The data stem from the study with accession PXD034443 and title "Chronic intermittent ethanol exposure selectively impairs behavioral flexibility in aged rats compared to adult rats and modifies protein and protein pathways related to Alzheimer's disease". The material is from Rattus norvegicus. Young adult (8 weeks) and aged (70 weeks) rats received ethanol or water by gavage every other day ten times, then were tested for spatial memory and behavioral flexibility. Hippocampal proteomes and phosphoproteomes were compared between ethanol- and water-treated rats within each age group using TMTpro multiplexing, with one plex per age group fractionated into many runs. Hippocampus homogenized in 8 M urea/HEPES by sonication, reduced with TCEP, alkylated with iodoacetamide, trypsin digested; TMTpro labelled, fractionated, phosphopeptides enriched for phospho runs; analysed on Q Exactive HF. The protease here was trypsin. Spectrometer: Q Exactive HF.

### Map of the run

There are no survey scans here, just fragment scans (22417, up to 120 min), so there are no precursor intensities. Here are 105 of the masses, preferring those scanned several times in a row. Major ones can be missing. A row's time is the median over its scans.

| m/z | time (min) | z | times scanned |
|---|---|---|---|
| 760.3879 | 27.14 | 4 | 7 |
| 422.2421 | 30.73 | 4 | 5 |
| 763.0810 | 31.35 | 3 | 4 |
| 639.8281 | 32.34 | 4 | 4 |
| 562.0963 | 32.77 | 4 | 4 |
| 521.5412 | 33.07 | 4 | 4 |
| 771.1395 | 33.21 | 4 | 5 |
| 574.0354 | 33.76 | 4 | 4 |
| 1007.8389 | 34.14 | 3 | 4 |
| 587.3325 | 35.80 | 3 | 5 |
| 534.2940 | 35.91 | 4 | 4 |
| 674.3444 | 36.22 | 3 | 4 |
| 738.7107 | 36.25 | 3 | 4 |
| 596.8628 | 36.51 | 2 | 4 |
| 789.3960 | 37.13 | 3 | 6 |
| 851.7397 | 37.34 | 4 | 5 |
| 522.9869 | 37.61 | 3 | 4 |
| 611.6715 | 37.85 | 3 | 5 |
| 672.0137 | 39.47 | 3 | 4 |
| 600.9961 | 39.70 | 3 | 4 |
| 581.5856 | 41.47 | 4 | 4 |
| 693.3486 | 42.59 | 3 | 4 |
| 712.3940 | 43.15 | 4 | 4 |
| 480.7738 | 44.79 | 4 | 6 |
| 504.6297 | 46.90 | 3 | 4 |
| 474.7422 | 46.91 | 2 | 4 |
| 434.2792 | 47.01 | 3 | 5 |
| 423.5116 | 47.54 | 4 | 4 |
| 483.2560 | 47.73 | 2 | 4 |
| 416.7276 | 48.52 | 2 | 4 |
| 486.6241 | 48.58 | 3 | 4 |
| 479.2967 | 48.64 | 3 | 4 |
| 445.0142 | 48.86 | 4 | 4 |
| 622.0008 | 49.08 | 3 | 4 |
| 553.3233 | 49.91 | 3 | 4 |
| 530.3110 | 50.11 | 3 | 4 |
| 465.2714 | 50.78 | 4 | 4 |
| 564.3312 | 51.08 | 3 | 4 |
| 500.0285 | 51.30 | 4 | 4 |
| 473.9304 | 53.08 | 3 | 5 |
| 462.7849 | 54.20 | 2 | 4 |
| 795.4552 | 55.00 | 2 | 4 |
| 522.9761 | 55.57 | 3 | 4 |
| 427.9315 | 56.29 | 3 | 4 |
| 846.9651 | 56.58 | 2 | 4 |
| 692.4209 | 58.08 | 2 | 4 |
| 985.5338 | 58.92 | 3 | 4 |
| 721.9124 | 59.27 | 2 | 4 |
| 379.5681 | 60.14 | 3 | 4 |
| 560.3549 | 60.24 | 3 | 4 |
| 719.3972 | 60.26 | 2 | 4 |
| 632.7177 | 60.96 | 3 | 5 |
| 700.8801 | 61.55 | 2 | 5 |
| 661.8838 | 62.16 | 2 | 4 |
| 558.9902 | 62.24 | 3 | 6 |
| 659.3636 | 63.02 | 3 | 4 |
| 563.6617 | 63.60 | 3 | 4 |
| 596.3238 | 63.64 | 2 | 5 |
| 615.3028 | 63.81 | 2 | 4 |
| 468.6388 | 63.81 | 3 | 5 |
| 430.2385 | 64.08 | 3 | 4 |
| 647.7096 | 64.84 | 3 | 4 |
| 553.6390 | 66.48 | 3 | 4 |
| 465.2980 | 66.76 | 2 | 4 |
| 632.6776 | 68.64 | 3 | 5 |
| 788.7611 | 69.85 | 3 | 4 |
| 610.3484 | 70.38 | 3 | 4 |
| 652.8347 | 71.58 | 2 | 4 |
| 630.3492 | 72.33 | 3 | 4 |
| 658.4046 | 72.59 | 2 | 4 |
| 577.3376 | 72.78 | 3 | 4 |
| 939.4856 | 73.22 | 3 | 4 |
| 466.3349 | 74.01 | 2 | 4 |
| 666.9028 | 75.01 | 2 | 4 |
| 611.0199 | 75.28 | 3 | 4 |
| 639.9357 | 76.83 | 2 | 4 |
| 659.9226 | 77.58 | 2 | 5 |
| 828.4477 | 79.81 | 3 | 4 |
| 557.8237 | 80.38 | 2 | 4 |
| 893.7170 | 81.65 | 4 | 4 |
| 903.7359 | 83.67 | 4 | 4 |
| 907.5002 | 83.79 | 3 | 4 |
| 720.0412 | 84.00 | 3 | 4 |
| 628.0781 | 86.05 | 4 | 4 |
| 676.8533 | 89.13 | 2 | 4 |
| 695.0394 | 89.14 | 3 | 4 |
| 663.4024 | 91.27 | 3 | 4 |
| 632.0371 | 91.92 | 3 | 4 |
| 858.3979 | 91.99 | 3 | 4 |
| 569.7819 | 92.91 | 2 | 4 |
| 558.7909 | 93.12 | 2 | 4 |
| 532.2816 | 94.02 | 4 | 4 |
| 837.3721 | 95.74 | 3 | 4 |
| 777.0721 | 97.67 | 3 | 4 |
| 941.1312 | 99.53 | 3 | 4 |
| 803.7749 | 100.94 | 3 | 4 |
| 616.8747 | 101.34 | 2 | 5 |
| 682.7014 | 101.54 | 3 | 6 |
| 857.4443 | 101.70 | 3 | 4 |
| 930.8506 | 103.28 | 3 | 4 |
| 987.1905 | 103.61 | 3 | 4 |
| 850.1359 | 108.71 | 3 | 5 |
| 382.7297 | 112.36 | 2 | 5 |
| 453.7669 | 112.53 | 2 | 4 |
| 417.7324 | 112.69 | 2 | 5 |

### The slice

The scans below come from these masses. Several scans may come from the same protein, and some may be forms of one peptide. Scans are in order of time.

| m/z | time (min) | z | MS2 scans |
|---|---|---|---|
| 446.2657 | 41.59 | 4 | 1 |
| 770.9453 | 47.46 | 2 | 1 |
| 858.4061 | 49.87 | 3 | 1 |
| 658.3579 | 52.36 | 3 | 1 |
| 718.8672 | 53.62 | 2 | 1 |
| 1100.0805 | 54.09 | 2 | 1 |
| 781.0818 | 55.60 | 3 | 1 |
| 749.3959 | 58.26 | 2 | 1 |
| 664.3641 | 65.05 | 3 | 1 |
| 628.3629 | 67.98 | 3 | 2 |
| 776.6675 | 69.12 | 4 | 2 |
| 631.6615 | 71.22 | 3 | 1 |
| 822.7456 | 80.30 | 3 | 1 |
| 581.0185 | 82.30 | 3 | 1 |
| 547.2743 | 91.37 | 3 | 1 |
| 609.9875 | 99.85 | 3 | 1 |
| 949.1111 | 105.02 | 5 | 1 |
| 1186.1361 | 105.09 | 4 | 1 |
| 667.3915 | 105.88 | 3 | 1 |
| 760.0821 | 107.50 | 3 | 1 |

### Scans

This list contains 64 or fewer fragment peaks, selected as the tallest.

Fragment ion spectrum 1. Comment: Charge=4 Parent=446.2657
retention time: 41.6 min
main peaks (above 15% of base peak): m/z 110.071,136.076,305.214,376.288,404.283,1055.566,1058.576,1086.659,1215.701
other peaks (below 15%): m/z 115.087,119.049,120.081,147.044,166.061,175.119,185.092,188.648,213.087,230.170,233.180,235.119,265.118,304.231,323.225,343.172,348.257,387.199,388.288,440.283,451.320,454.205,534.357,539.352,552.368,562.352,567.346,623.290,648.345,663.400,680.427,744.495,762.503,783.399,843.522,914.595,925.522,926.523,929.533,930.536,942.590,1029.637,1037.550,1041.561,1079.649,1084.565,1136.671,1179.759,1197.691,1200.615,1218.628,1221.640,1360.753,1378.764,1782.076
Fragment assignments: none made
Peptide: none found

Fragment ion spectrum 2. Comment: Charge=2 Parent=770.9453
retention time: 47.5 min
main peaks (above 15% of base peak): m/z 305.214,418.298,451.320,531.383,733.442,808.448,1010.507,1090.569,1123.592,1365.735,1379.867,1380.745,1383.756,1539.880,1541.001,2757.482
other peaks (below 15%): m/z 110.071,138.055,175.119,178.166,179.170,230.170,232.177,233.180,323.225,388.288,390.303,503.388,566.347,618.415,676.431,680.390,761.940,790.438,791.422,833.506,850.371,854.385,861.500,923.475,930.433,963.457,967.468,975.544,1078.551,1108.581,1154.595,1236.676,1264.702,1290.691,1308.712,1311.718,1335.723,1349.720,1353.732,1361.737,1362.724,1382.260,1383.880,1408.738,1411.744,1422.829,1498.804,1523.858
Fragment assignments: y1 451.320; y2 566.347; y3 680.390; y4 808.448; y5 923.475; y6 1010.507; y7 1123.592; b1 418.298; b2 531.383; b3 618.415; b4 733.442; b5 861.500; b6 975.544; b7 1090.569; y4-H2O 790.438; y4-NH3 791.422; a1 390.303; a2 503.388; a5 833.506; precursor-H2O²⁺ 761.940; tag ion 305.214
Peptide: [TMTpro]-LISDQNDK[TMTpro]
Posterior probability: 0.99

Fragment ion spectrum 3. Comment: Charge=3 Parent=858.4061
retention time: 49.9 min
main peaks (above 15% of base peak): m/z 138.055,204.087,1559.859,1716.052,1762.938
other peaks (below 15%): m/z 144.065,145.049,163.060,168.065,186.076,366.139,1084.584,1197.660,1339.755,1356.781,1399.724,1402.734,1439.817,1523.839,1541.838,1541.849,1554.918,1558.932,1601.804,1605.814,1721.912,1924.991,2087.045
Fragment assignments: none made
Peptide: unidentified

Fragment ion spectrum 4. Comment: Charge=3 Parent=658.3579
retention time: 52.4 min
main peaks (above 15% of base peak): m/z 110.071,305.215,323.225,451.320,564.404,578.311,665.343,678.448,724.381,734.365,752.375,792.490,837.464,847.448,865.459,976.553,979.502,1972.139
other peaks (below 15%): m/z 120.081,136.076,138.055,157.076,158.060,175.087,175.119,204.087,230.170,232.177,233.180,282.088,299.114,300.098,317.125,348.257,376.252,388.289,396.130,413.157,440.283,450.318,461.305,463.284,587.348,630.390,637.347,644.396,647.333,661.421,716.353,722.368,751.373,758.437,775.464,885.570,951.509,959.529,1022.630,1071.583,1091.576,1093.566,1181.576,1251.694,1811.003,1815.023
Fragment assignments: y1 451.320; y2 564.404; y3 678.448; y4 792.490; b1 376.252; b2 463.284; b3 578.311; b4 665.343; b5 752.375; b6 865.459; b7 979.502; b8 1181.576; y3-NH3 661.421; y4-NH3 775.464; y6-NH3 1091.576; b4-H2O 647.333; b5-H2O 734.365; b6-H2O 847.448; a1 348.257; a4 637.347; a5 724.381; a6 837.464; a7 951.509; int(NW[Oxidation]) 317.125; tag ion 305.215
Peptide: [TMTpro]-ASDSSINW[Oxidation]NNLK[TMTpro]
Posterior probability: 0.90

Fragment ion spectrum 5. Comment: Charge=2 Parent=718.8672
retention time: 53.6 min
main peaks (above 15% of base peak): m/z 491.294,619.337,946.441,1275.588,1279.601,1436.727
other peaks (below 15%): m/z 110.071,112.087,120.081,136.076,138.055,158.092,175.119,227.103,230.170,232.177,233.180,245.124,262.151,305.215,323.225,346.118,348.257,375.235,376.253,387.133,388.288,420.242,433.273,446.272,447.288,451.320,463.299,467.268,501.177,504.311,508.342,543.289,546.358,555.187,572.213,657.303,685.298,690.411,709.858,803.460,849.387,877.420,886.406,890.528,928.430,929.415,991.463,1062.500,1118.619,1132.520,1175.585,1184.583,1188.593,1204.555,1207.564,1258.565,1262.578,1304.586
Fragment assignments: y1 175.119; y2 262.151; y3 375.235; y4 446.272; y7 849.387; y8 946.441; b1 491.294; b4 877.420; b5 991.463; b6 1062.500; b7 1175.585; y1-NH3 158.092; y2-NH3 245.124; y5-NH3 543.289; y8-H2O 928.430; y8-NH3 929.415; a1 463.299; precursor-H2O²⁺ 709.858; precursor 1436.727; int(C[Carbamidomethyl]NA) 346.118; int(PEC[Carbamidomethyl]) 387.133; int(PEC[Carbamidomethyl]N) 501.177; int(PEC[Carbamidomethyl]NA) 572.213; int(PEC[Carbamidomethyl]NAL) 685.298; imm. R-NH3 112.087; tag ion 305.215
Peptide: [TMTpro]-WPEC[Carbamidomethyl]NALSR
Posterior probability: 0.99

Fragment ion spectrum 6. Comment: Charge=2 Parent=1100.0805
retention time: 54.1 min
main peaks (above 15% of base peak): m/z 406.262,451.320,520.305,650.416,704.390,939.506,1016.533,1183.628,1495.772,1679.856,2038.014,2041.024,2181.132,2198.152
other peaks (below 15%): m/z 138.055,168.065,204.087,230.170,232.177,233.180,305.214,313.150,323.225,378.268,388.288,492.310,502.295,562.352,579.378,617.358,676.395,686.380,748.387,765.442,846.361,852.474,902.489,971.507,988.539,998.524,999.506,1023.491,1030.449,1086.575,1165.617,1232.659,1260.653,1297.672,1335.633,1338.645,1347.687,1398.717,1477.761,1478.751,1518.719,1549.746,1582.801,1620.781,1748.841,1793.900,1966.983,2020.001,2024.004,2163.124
Fragment assignments: y1 451.320; y2 579.378; y3 650.416; y4 765.442; y5 852.474; y6 939.506; y7 1086.575; y8 1183.628; y9 1297.672; y10 1398.717; y11 1495.772; y11²⁺ 748.387; y12 1582.801; y13 1679.856; y14 1793.900; b1 406.262; b2 520.305; b3 617.358; b4 704.390; b6 902.489; b7 1016.533; b9 1260.653; b10 1347.687; b12 1549.746; b13 1620.781; b14 1748.841; y2-NH3 562.352; y8-H2O 1165.617; y11-H2O 1477.761; y11-NH3 1478.751; b2-H2O 502.295; b4-H2O 686.380; b7-H2O 998.524; b7-NH3 999.506; a1 378.268; a2 492.310; a4 676.395; a7 988.539; a9 1232.659; int(PTN) 313.150; tag ion 305.214
Peptide: [TMTpro]-TNPSPTNPFSSDAQK[TMTpro]
Posterior probability: 0.99

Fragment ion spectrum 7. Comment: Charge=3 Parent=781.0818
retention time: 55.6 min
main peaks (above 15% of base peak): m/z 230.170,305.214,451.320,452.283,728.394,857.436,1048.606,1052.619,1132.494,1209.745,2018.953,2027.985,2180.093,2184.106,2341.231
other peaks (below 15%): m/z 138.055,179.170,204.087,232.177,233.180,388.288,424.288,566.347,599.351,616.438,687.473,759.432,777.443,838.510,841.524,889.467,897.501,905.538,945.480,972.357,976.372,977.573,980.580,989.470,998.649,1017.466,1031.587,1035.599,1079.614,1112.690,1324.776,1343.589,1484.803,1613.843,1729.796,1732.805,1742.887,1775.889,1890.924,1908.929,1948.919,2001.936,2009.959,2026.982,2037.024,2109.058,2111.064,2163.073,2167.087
Fragment assignments: y1 451.320; y2 566.347; y3 998.649; y4 1112.690; y5 1209.745; y6 1324.776; y7 1484.803; y8 1613.843; y9 1742.887; y10²⁺ 945.480; b1 452.283; b2 599.351; b3 728.394; b4 857.436; b5 1017.466; b6 1132.494; b8 1343.589; b9 1775.889; b10 1890.924; a1 424.288; a5 989.470; precursor 2341.231; int(DPNK[TMTpro]) 759.432; tag ion 305.214
Peptide: [TMTpro]-FFEEC[Carbamidomethyl]DPNK[TMTpro]DK[TMTpro]
Posterior probability: 0.99

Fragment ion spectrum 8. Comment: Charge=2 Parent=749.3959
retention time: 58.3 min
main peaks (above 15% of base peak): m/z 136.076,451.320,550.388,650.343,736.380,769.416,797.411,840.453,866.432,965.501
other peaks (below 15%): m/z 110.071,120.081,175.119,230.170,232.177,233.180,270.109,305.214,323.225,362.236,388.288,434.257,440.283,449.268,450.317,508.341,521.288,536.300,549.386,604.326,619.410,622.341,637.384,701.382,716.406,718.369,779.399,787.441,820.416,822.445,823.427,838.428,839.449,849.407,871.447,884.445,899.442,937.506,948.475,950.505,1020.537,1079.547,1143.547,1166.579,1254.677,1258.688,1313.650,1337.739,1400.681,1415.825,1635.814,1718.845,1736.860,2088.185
Fragment assignments: y1 451.320; y2 550.388; y3 701.382; b1 362.236; b2 449.268; b3 536.300; b4 650.343; b5 797.411; b5-H2O 779.399; a5 769.416; imm. F 120.081; tag ion 305.214
Peptide: [TMTpro]-GSSNFC[Trioxidation]VK[TMTpro]
Posterior probability: 0.90

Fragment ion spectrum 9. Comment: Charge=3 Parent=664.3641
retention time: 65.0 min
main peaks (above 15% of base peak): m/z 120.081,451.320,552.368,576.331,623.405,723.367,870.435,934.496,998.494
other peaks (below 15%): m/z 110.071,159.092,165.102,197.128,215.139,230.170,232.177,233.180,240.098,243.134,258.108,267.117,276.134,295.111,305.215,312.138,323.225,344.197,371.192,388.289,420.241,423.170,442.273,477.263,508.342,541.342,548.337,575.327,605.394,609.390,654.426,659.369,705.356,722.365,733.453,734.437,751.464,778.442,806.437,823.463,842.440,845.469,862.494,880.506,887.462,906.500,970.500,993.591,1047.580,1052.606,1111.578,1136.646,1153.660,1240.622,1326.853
Fragment assignments: y1 451.320; y2 552.368; y3 623.405; y4 751.464; y5 880.506; y6 993.591; b1 420.241; b2 477.263; b3 576.331; b4 723.367; b5 870.435; b6 998.494; b7 1111.578; b8 1240.622; y3-H2O 605.394; y4-H2O 733.453; y4-NH3 734.437; y5-H2O 862.494; b4-CH4SO 659.369; b4-H2O 705.356; b5-CH4SO 806.437; b6-CH4SO 934.496; b7-CH4SO 1047.580; a3 548.337; a5 842.440; a6 970.500; int(IE-CO) 215.139; int(EQ-H2O) 240.098; int(IE) 243.134; int(EQ) 258.108; int(M[Oxidation]F-CO) 267.117; int(FQ) 276.134; int(M[Oxidation]F) 295.111; int(QIE) 371.192; int(M[Oxidation]FQ) 423.170; imm. F 120.081; tag ion 305.215
Peptide: [TMTpro]-DGVM[Oxidation]FQIEQATK[TMTpro]
Posterior probability: 0.99

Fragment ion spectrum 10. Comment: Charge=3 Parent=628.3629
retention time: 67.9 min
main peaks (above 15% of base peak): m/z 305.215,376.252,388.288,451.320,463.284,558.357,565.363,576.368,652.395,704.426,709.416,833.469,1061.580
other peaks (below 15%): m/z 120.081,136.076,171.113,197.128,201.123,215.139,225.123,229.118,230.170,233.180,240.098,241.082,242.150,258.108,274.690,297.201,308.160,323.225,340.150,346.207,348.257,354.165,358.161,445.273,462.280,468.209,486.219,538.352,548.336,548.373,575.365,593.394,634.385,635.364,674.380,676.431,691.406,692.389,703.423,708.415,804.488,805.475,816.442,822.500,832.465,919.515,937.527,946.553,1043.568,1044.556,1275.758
Fragment assignments: y1 451.320; y2 565.363; y3 652.395; y4 709.416; y5 822.500; y6 937.527; b1 376.252; b2 463.284; b3 576.368; b4 704.426; b5 833.469; b6 946.553; b7 1061.580; y2-NH3 548.336; y3-H2O 634.385; y3-NH3 635.364; y4-H2O 691.406; y4-NH3 692.389; y4-H2O²⁺ 346.207; y5-H2O 804.488; y5-NH3 805.475; y6-H2O 919.515; b2-H2O 445.273; b3-H2O 558.357; b5-NH3 816.442; b7-H2O 1043.568; b7-NH3 1044.556; a1 348.257; a3 548.373; a4 676.431; int(LG) 171.113; int(SL) 201.123; int(LD) 229.118; int(QE-H2O) 240.098; int(LQ) 242.150; int(QE) 258.108; int(ELD-H2O) 340.150; int(ELD) 358.161; int(QELD) 486.219; tag ion 305.215
Peptide: [TMTpro]-ASLQELDLGSNK[TMTpro]
Posterior probability: 0.99

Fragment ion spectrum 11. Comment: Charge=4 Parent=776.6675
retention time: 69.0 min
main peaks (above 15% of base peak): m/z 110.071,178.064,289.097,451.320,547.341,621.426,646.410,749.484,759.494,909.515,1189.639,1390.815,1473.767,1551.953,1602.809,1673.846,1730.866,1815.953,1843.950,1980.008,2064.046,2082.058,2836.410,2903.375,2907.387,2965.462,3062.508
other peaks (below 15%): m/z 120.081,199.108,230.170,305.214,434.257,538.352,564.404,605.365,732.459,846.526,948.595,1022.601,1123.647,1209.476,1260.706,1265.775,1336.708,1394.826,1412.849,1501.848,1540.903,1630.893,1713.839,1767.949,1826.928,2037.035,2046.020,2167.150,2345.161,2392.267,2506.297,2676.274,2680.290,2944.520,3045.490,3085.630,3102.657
Fragment assignments: y1 451.320; y2 564.404; y3 621.426; y4 749.484; y5 909.515; y6 1022.601; y7 1123.647; y8 1260.706; y11 1501.848; y12 1630.893; y13 1767.949; y18 2345.161; b1 434.257; b2 547.341; b3 646.410; b4 759.494; b5 846.526; b8 1189.639; b9 1336.708; b10 1473.767; b11 1602.809; b12 1673.846; b13 1730.866; b14 1843.950; b16 2082.058; y4-NH3 732.459; b13-NH3 1713.839; b14-NH3 1826.928; b16-H2O 2064.046; a14 1815.953; int(C[Carbamidomethyl]Q) 289.097; imm. H 110.071; imm. F 120.081; tag ion 305.214
Peptide: [TMTpro]-ELVLSNNDFHEAGIHTLC[Carbamidomethyl]QGLK[TMTpro]
Posterior probability: 0.99

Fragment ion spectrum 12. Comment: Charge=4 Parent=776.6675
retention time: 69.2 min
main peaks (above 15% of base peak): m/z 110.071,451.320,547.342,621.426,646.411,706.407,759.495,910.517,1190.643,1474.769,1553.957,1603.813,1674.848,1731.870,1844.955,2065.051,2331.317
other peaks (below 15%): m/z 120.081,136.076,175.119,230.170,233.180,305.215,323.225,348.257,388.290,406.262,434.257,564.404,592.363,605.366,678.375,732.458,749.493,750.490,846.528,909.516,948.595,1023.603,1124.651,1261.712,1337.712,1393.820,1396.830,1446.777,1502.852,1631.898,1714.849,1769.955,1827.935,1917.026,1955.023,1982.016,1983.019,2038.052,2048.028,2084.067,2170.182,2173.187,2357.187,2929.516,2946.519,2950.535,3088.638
Same precursor as scan 11 and at about the same time. Shared peaks include scan 11's b2, b3, b4, b5, y1, y2, y3 and y5.
Fragment assignments: y1 451.320; y2 564.404; y3 621.426; y5 909.516; b1 434.257; b2 547.342; b3 646.411; b4 759.495; b5 846.528; y4-NH3 732.458; b16-NH3 2065.051; a1 406.262; imm. H 110.071; imm. F 120.081; tag ion 305.215
Peptide: [TMTpro]-ELVLSNNDFHEAGIHTLC[Carbamidomethyl]QGLK[TMTpro]
Posterior probability: 0.90

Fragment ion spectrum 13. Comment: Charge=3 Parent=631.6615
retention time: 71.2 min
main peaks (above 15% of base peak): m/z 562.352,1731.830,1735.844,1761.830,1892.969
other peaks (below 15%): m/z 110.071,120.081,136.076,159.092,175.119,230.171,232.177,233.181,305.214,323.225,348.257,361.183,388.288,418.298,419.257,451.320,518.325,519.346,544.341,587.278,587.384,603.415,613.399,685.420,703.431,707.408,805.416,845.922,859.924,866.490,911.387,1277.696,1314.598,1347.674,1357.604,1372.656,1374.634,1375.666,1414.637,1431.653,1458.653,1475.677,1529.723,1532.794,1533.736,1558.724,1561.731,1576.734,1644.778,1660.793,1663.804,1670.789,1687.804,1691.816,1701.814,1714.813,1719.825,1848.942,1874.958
Fragment assignments: y1 175.119; y3 361.183; y12 1374.634; y13 1475.677; b1 418.298; b2 519.346; b4 703.431; b5 866.490; b11 1532.794; y8-NH3 911.387; y12-NH3 1357.604; y13-NH3 1458.653; b4-H2O 685.420; precursor 1892.969; imm. F 120.081; imm. Y 136.076; tag ion 305.214
Peptide: [TMTpro]-ITPSYVAFTPEGER with a sodium ion in place of a proton (+21.982 Da) (unlocalised)
Posterior probability: 0.40
Also possible: anything else (confidence 0.60)

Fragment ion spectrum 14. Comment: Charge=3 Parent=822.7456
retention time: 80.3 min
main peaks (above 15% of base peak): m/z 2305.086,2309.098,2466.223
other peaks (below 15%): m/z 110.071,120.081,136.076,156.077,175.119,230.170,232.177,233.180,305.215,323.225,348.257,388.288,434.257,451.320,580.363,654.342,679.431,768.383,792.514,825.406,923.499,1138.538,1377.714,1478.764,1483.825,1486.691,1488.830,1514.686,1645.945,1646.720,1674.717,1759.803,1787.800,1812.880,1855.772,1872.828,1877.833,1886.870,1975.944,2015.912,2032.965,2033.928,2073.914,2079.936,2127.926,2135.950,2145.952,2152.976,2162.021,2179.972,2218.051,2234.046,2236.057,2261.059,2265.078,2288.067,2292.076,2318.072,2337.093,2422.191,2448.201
Fragment assignments: none made
Peptide: no confident match

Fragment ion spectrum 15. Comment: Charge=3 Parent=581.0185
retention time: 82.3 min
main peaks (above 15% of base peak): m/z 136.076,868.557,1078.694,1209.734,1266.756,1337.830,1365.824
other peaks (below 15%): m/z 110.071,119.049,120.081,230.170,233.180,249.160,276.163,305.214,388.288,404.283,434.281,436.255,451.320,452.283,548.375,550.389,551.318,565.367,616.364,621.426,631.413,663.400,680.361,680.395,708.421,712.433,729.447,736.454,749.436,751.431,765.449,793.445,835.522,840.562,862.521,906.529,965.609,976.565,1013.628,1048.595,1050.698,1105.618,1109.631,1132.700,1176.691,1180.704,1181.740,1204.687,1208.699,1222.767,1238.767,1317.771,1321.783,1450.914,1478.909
Fragment assignments: y1 451.320; y2 550.389; y3 621.426; y4 736.454; y5 835.522; b1 404.283; b2 551.318; b3 680.361; b4 793.445; b5 906.529; b3-CH4SO 616.364; b4-CH4SO 729.447; a4 765.449; tag ion 305.214
Peptide: [TMTpro]-VM[Oxidation]EIIVDAVK[TMTpro]
Posterior probability: 0.90

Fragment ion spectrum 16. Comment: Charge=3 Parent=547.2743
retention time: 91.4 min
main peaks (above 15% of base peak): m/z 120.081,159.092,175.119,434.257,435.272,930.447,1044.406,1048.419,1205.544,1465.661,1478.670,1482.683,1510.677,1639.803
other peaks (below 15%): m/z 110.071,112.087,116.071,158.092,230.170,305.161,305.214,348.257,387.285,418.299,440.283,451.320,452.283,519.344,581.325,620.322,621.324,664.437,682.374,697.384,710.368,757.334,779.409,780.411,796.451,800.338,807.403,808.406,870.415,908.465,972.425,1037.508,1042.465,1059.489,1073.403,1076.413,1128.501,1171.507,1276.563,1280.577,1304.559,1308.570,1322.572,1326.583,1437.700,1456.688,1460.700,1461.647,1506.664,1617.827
Fragment assignments: y1 175.119; y3 435.272; y7 908.465; y8 1059.489; b1 452.283; b2 581.325; b7 1205.544; y1-NH3 158.092; y2-NH3 305.161; y8-NH3 1042.465; y9-NH3 1171.507; precursor 1639.803; imm. R-NH3 112.087; imm. F 120.081; tag ion 305.214
Peptide: [TMTpro]-FEELNMDLFR plus a sodium ion in place of a proton (+21.982 Da), site not determined
Posterior probability: 0.90

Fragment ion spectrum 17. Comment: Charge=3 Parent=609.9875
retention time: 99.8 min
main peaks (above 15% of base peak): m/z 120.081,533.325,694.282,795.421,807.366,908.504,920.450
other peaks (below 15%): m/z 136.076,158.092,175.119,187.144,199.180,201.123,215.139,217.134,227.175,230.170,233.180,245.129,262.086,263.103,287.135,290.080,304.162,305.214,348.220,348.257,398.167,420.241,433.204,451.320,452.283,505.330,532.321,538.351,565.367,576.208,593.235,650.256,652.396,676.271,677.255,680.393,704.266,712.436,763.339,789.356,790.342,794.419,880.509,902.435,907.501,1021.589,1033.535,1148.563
Fragment assignments: y1 175.119; y2 304.162; y3 433.204; y4 593.235; y5 694.282; y6 807.366; y7 920.450; y8 1033.535; y9 1148.563; b1 420.241; b2 533.325; b3 680.393; b4 795.421; b5 908.504; b6 1021.589; y1-NH3 158.092; y2-NH3 287.135; y4-NH3 576.208; y5-H2O 676.271; y5-NH3 677.255; y6-H2O 789.356; y6-NH3 790.342; y7-H2O 902.435; a2 505.330; a3 652.396; a5 880.509; int(LT-CO) 187.144; int(LI-CO) 199.180; int(LT) 215.139; int(LI) 227.175; int(TC[Carbamidomethyl]) 262.086; int(FD) 263.103; int(C[Carbamidomethyl]E) 290.080; imm. F 120.081; tag ion 305.214
Peptide: [TMTpro]-DLFDLILTC[Carbamidomethyl]EER
Posterior probability: 0.99

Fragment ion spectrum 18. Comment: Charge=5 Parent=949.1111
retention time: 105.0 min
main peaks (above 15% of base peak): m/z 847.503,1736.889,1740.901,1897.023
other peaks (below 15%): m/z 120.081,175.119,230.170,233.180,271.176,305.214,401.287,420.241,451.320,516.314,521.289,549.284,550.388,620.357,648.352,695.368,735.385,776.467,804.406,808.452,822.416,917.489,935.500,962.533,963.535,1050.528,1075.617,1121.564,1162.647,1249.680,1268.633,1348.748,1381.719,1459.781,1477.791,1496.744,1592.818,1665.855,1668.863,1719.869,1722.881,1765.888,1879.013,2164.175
Fragment assignments: y1 451.320; y2 550.388; b15 2164.175; tag ion 305.214
Peptide: [TMTpro]-ELSLAGNELK[TMTpro]DEGAQLLC[Carbamidomethyl]ESLLEPGC[Carbamidomethyl]QLESLWVK[TMTpro]
Posterior probability: 0.60
Also possible: anything else (confidence 0.40)

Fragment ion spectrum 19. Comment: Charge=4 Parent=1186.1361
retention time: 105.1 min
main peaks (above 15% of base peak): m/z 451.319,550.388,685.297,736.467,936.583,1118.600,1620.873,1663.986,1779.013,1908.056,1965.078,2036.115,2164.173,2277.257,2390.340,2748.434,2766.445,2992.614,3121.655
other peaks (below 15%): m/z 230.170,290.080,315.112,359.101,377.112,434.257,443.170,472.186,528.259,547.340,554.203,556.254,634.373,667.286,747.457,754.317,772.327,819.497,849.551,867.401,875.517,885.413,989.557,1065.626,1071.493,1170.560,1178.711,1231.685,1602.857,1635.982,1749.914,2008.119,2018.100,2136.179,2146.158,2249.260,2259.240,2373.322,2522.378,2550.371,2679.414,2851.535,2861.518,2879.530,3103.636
Fragment assignments: y1 451.319; y2 550.388; y3 736.467; y4 849.551; y5 936.583; y6 1065.626; y7 1178.711; y11 1620.873; y12 1749.914; b1 434.257; b2 547.340; b3 634.373; b4 747.457; b6 875.517; b7 989.557; b8 1118.600; b9 1231.685; b10 1663.986; b11 1779.013; b12 1908.056; b13 1965.078; b14 2036.115; b15 2164.173; b16 2277.257; b17 2390.340; b18 2550.371; b19 2679.414; b20 2766.445; b21 2879.530; b22 2992.614; b23 3121.655; y11-H2O 1602.857; b14-H2O 2018.100; b15-H2O 2146.158; b16-H2O 2259.240; b17-NH3 2373.322; b20-H2O 2748.434; b21-H2O 2861.518; b23-H2O 3103.636; a10 1635.982; a14 2008.119; a15 2136.179; a16 2249.260; a18 2522.378; a21 2851.535; int(C[Carbamidomethyl]E) 290.080; int(PGC[Carbamidomethyl]) 315.112; int(C[Carbamidomethyl]ES-H2O) 359.101; int(C[Carbamidomethyl]ES) 377.112; int(PGC[Carbamidomethyl]Q) 443.170; int(PGC[Carbamidomethyl]QL) 556.254; int(PGC[Carbamidomethyl]QLE) 685.297
Peptide: [TMTpro]-ELSLAGNELK[TMTpro]DEGAQLLC[Carbamidomethyl]ESLLEPGC[Carbamidomethyl]QLESLWVK[TMTpro]
Posterior probability: 0.99

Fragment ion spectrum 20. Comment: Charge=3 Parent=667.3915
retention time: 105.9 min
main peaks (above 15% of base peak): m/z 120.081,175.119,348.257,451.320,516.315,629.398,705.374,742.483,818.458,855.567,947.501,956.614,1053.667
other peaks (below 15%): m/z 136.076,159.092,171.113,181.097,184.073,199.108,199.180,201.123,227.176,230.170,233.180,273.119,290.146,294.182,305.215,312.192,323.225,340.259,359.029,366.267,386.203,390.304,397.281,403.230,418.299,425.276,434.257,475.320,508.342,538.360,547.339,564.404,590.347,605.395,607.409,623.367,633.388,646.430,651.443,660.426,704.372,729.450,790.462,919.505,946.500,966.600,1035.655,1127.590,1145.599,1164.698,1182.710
Fragment assignments: y1 175.119; y2 290.146; y3 403.230; y4 516.315; y5 629.398; y6 742.483; y7 855.567; y8 956.614; y9 1053.667; y10 1182.710; b1 418.299; b2 475.320; b3 590.347; b4 705.374; b5 818.458; b6 947.501; b8 1145.599; y2-NH3 273.119; y3-NH3 386.203; y9-H2O 1035.655; y10-H2O 1164.698; b8-H2O 1127.590; a1 390.304; a5 790.462; a6 919.505; int(PT-CO) 171.113; int(PT-H2O) 181.097; int(PT) 199.108; int(LL-CO) 199.180; int(LL) 227.176; int(PTL-H2O) 294.182; int(PTL) 312.192; int(LLL) 340.259; int(PTLL) 425.276; int(PTLLL) 538.360; int(PTLLLL) 651.443; tag ion 305.215
Peptide: [TMTpro]-LGDDLEPTLLLLLDR
Posterior probability: 0.99

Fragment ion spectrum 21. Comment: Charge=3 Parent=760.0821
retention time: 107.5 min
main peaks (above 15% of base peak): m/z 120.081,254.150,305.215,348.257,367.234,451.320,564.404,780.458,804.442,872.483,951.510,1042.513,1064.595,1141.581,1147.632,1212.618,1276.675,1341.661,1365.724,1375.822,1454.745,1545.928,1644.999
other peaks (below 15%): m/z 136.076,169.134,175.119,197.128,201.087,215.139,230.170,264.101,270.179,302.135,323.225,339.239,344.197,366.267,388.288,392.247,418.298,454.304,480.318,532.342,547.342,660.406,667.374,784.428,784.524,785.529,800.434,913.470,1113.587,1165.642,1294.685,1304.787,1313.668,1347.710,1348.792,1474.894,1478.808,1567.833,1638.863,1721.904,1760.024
Fragment assignments: y2 264.101; y8 800.434; y11 1113.587; b1 418.298; b2 547.342; b4 804.442; b5 951.510; b6 1064.595; b7 1165.642; b8 1294.685; b9 1365.724; b10 1478.808; b7-H2O 1147.632; b8-H2O 1276.675; b9-H2O 1347.710; int(PVG) 254.150; int(VGL) 270.179; int(TEA) 302.135; int(LPVG) 367.234; int(PVGLI) 480.318; imm. F 120.081; tag ion 305.215
Peptide: [TMTpro]-IEQEFLTEALPVGLIGMN
Posterior probability: 0.99

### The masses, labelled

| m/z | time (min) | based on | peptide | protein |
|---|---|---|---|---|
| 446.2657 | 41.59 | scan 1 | unassigned | - |
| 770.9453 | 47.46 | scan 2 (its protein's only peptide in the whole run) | [TMTpro]-LISDQNDK[TMTpro] | Lmnb2 (rests on one peptide) |
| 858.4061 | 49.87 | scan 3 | unassigned | - |
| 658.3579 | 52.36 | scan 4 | [TMTpro]-ASDSSINW[Oxidation]NNLK[TMTpro] | Tf |
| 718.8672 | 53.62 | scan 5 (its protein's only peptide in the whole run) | [TMTpro]-WPEC[Carbamidomethyl]NALSR | Naa25 (rests on one peptide) |
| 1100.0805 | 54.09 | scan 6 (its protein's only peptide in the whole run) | [TMTpro]-TNPSPTNPFSSDAQK[TMTpro] | Numb (rests on one peptide) |
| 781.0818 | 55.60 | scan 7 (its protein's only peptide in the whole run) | [TMTpro]-FFEEC[Carbamidomethyl]DPNK[TMTpro]DK[TMTpro] | Sparcl1 (rests on one peptide) |
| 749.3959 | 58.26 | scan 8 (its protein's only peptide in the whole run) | [TMTpro]-GSSNFC[Trioxidation]VK[TMTpro] | Ahcyl1 (rests on one peptide) |
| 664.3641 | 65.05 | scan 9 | [TMTpro]-DGVM[Oxidation]FQIEQATK[TMTpro] | Epdr1 |
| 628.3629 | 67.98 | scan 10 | [TMTpro]-ASLQELDLGSNK[TMTpro] | Rnh1 |
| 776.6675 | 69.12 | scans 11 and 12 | [TMTpro]-ELVLSNNDFHEAGIHTLC[Carbamidomethyl]QGLK[TMTpro] | Rnh1 |
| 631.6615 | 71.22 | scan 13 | [TMTpro]-ITPSYVAFTPEGER + a sodium ion in place of a proton (+21.982 Da) (site open) (only a guess) | Hspa5, if the peptide is right |
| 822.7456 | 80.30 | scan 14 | unassigned | - |
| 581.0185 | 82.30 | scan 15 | [TMTpro]-VM[Oxidation]EIIVDAVK[TMTpro] | Rrm2b |
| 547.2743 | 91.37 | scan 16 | [TMTpro]-FEELNMDLFR with a sodium ion in place of a proton (+21.982 Da) (unlocalised) | Hspa5 |
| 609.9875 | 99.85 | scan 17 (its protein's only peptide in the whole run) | [TMTpro]-DLFDLILTC[Carbamidomethyl]EER | Ssu72 (rests on one peptide) |
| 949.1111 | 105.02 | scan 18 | [TMTpro]-ELSLAGNELK[TMTpro]DEGAQLLC[Carbamidomethyl]ESLLEPGC[Carbamidomethyl]QLESLWVK[TMTpro] (uncertain) | Rnh1, if the peptide is right |
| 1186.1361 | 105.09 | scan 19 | [TMTpro]-ELSLAGNELK[TMTpro]DEGAQLLC[Carbamidomethyl]ESLLEPGC[Carbamidomethyl]QLESLWVK[TMTpro] | Rnh1 |
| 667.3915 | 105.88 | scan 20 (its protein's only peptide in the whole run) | [TMTpro]-LGDDLEPTLLLLLDR | Cand2 (rests on one peptide) |
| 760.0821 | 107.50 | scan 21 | [TMTpro]-IEQEFLTEALPVGLIGMN | Rrm2b |

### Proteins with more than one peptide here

- Scans 10, 11, 12 and 19: 3 peptides of Ribonuclease inhibitor (Rnh1, P29315). These scans cover residues 169-190, 222-233 and 283-316 of its 456 residues. Scan 18 may belong here too.
- Scans 15 and 21: 2 peptides of ribonucleoside-diphosphate reductase (Rrm2b, D4ADQ1). These scans cover residues 251-278 of its 351 residues.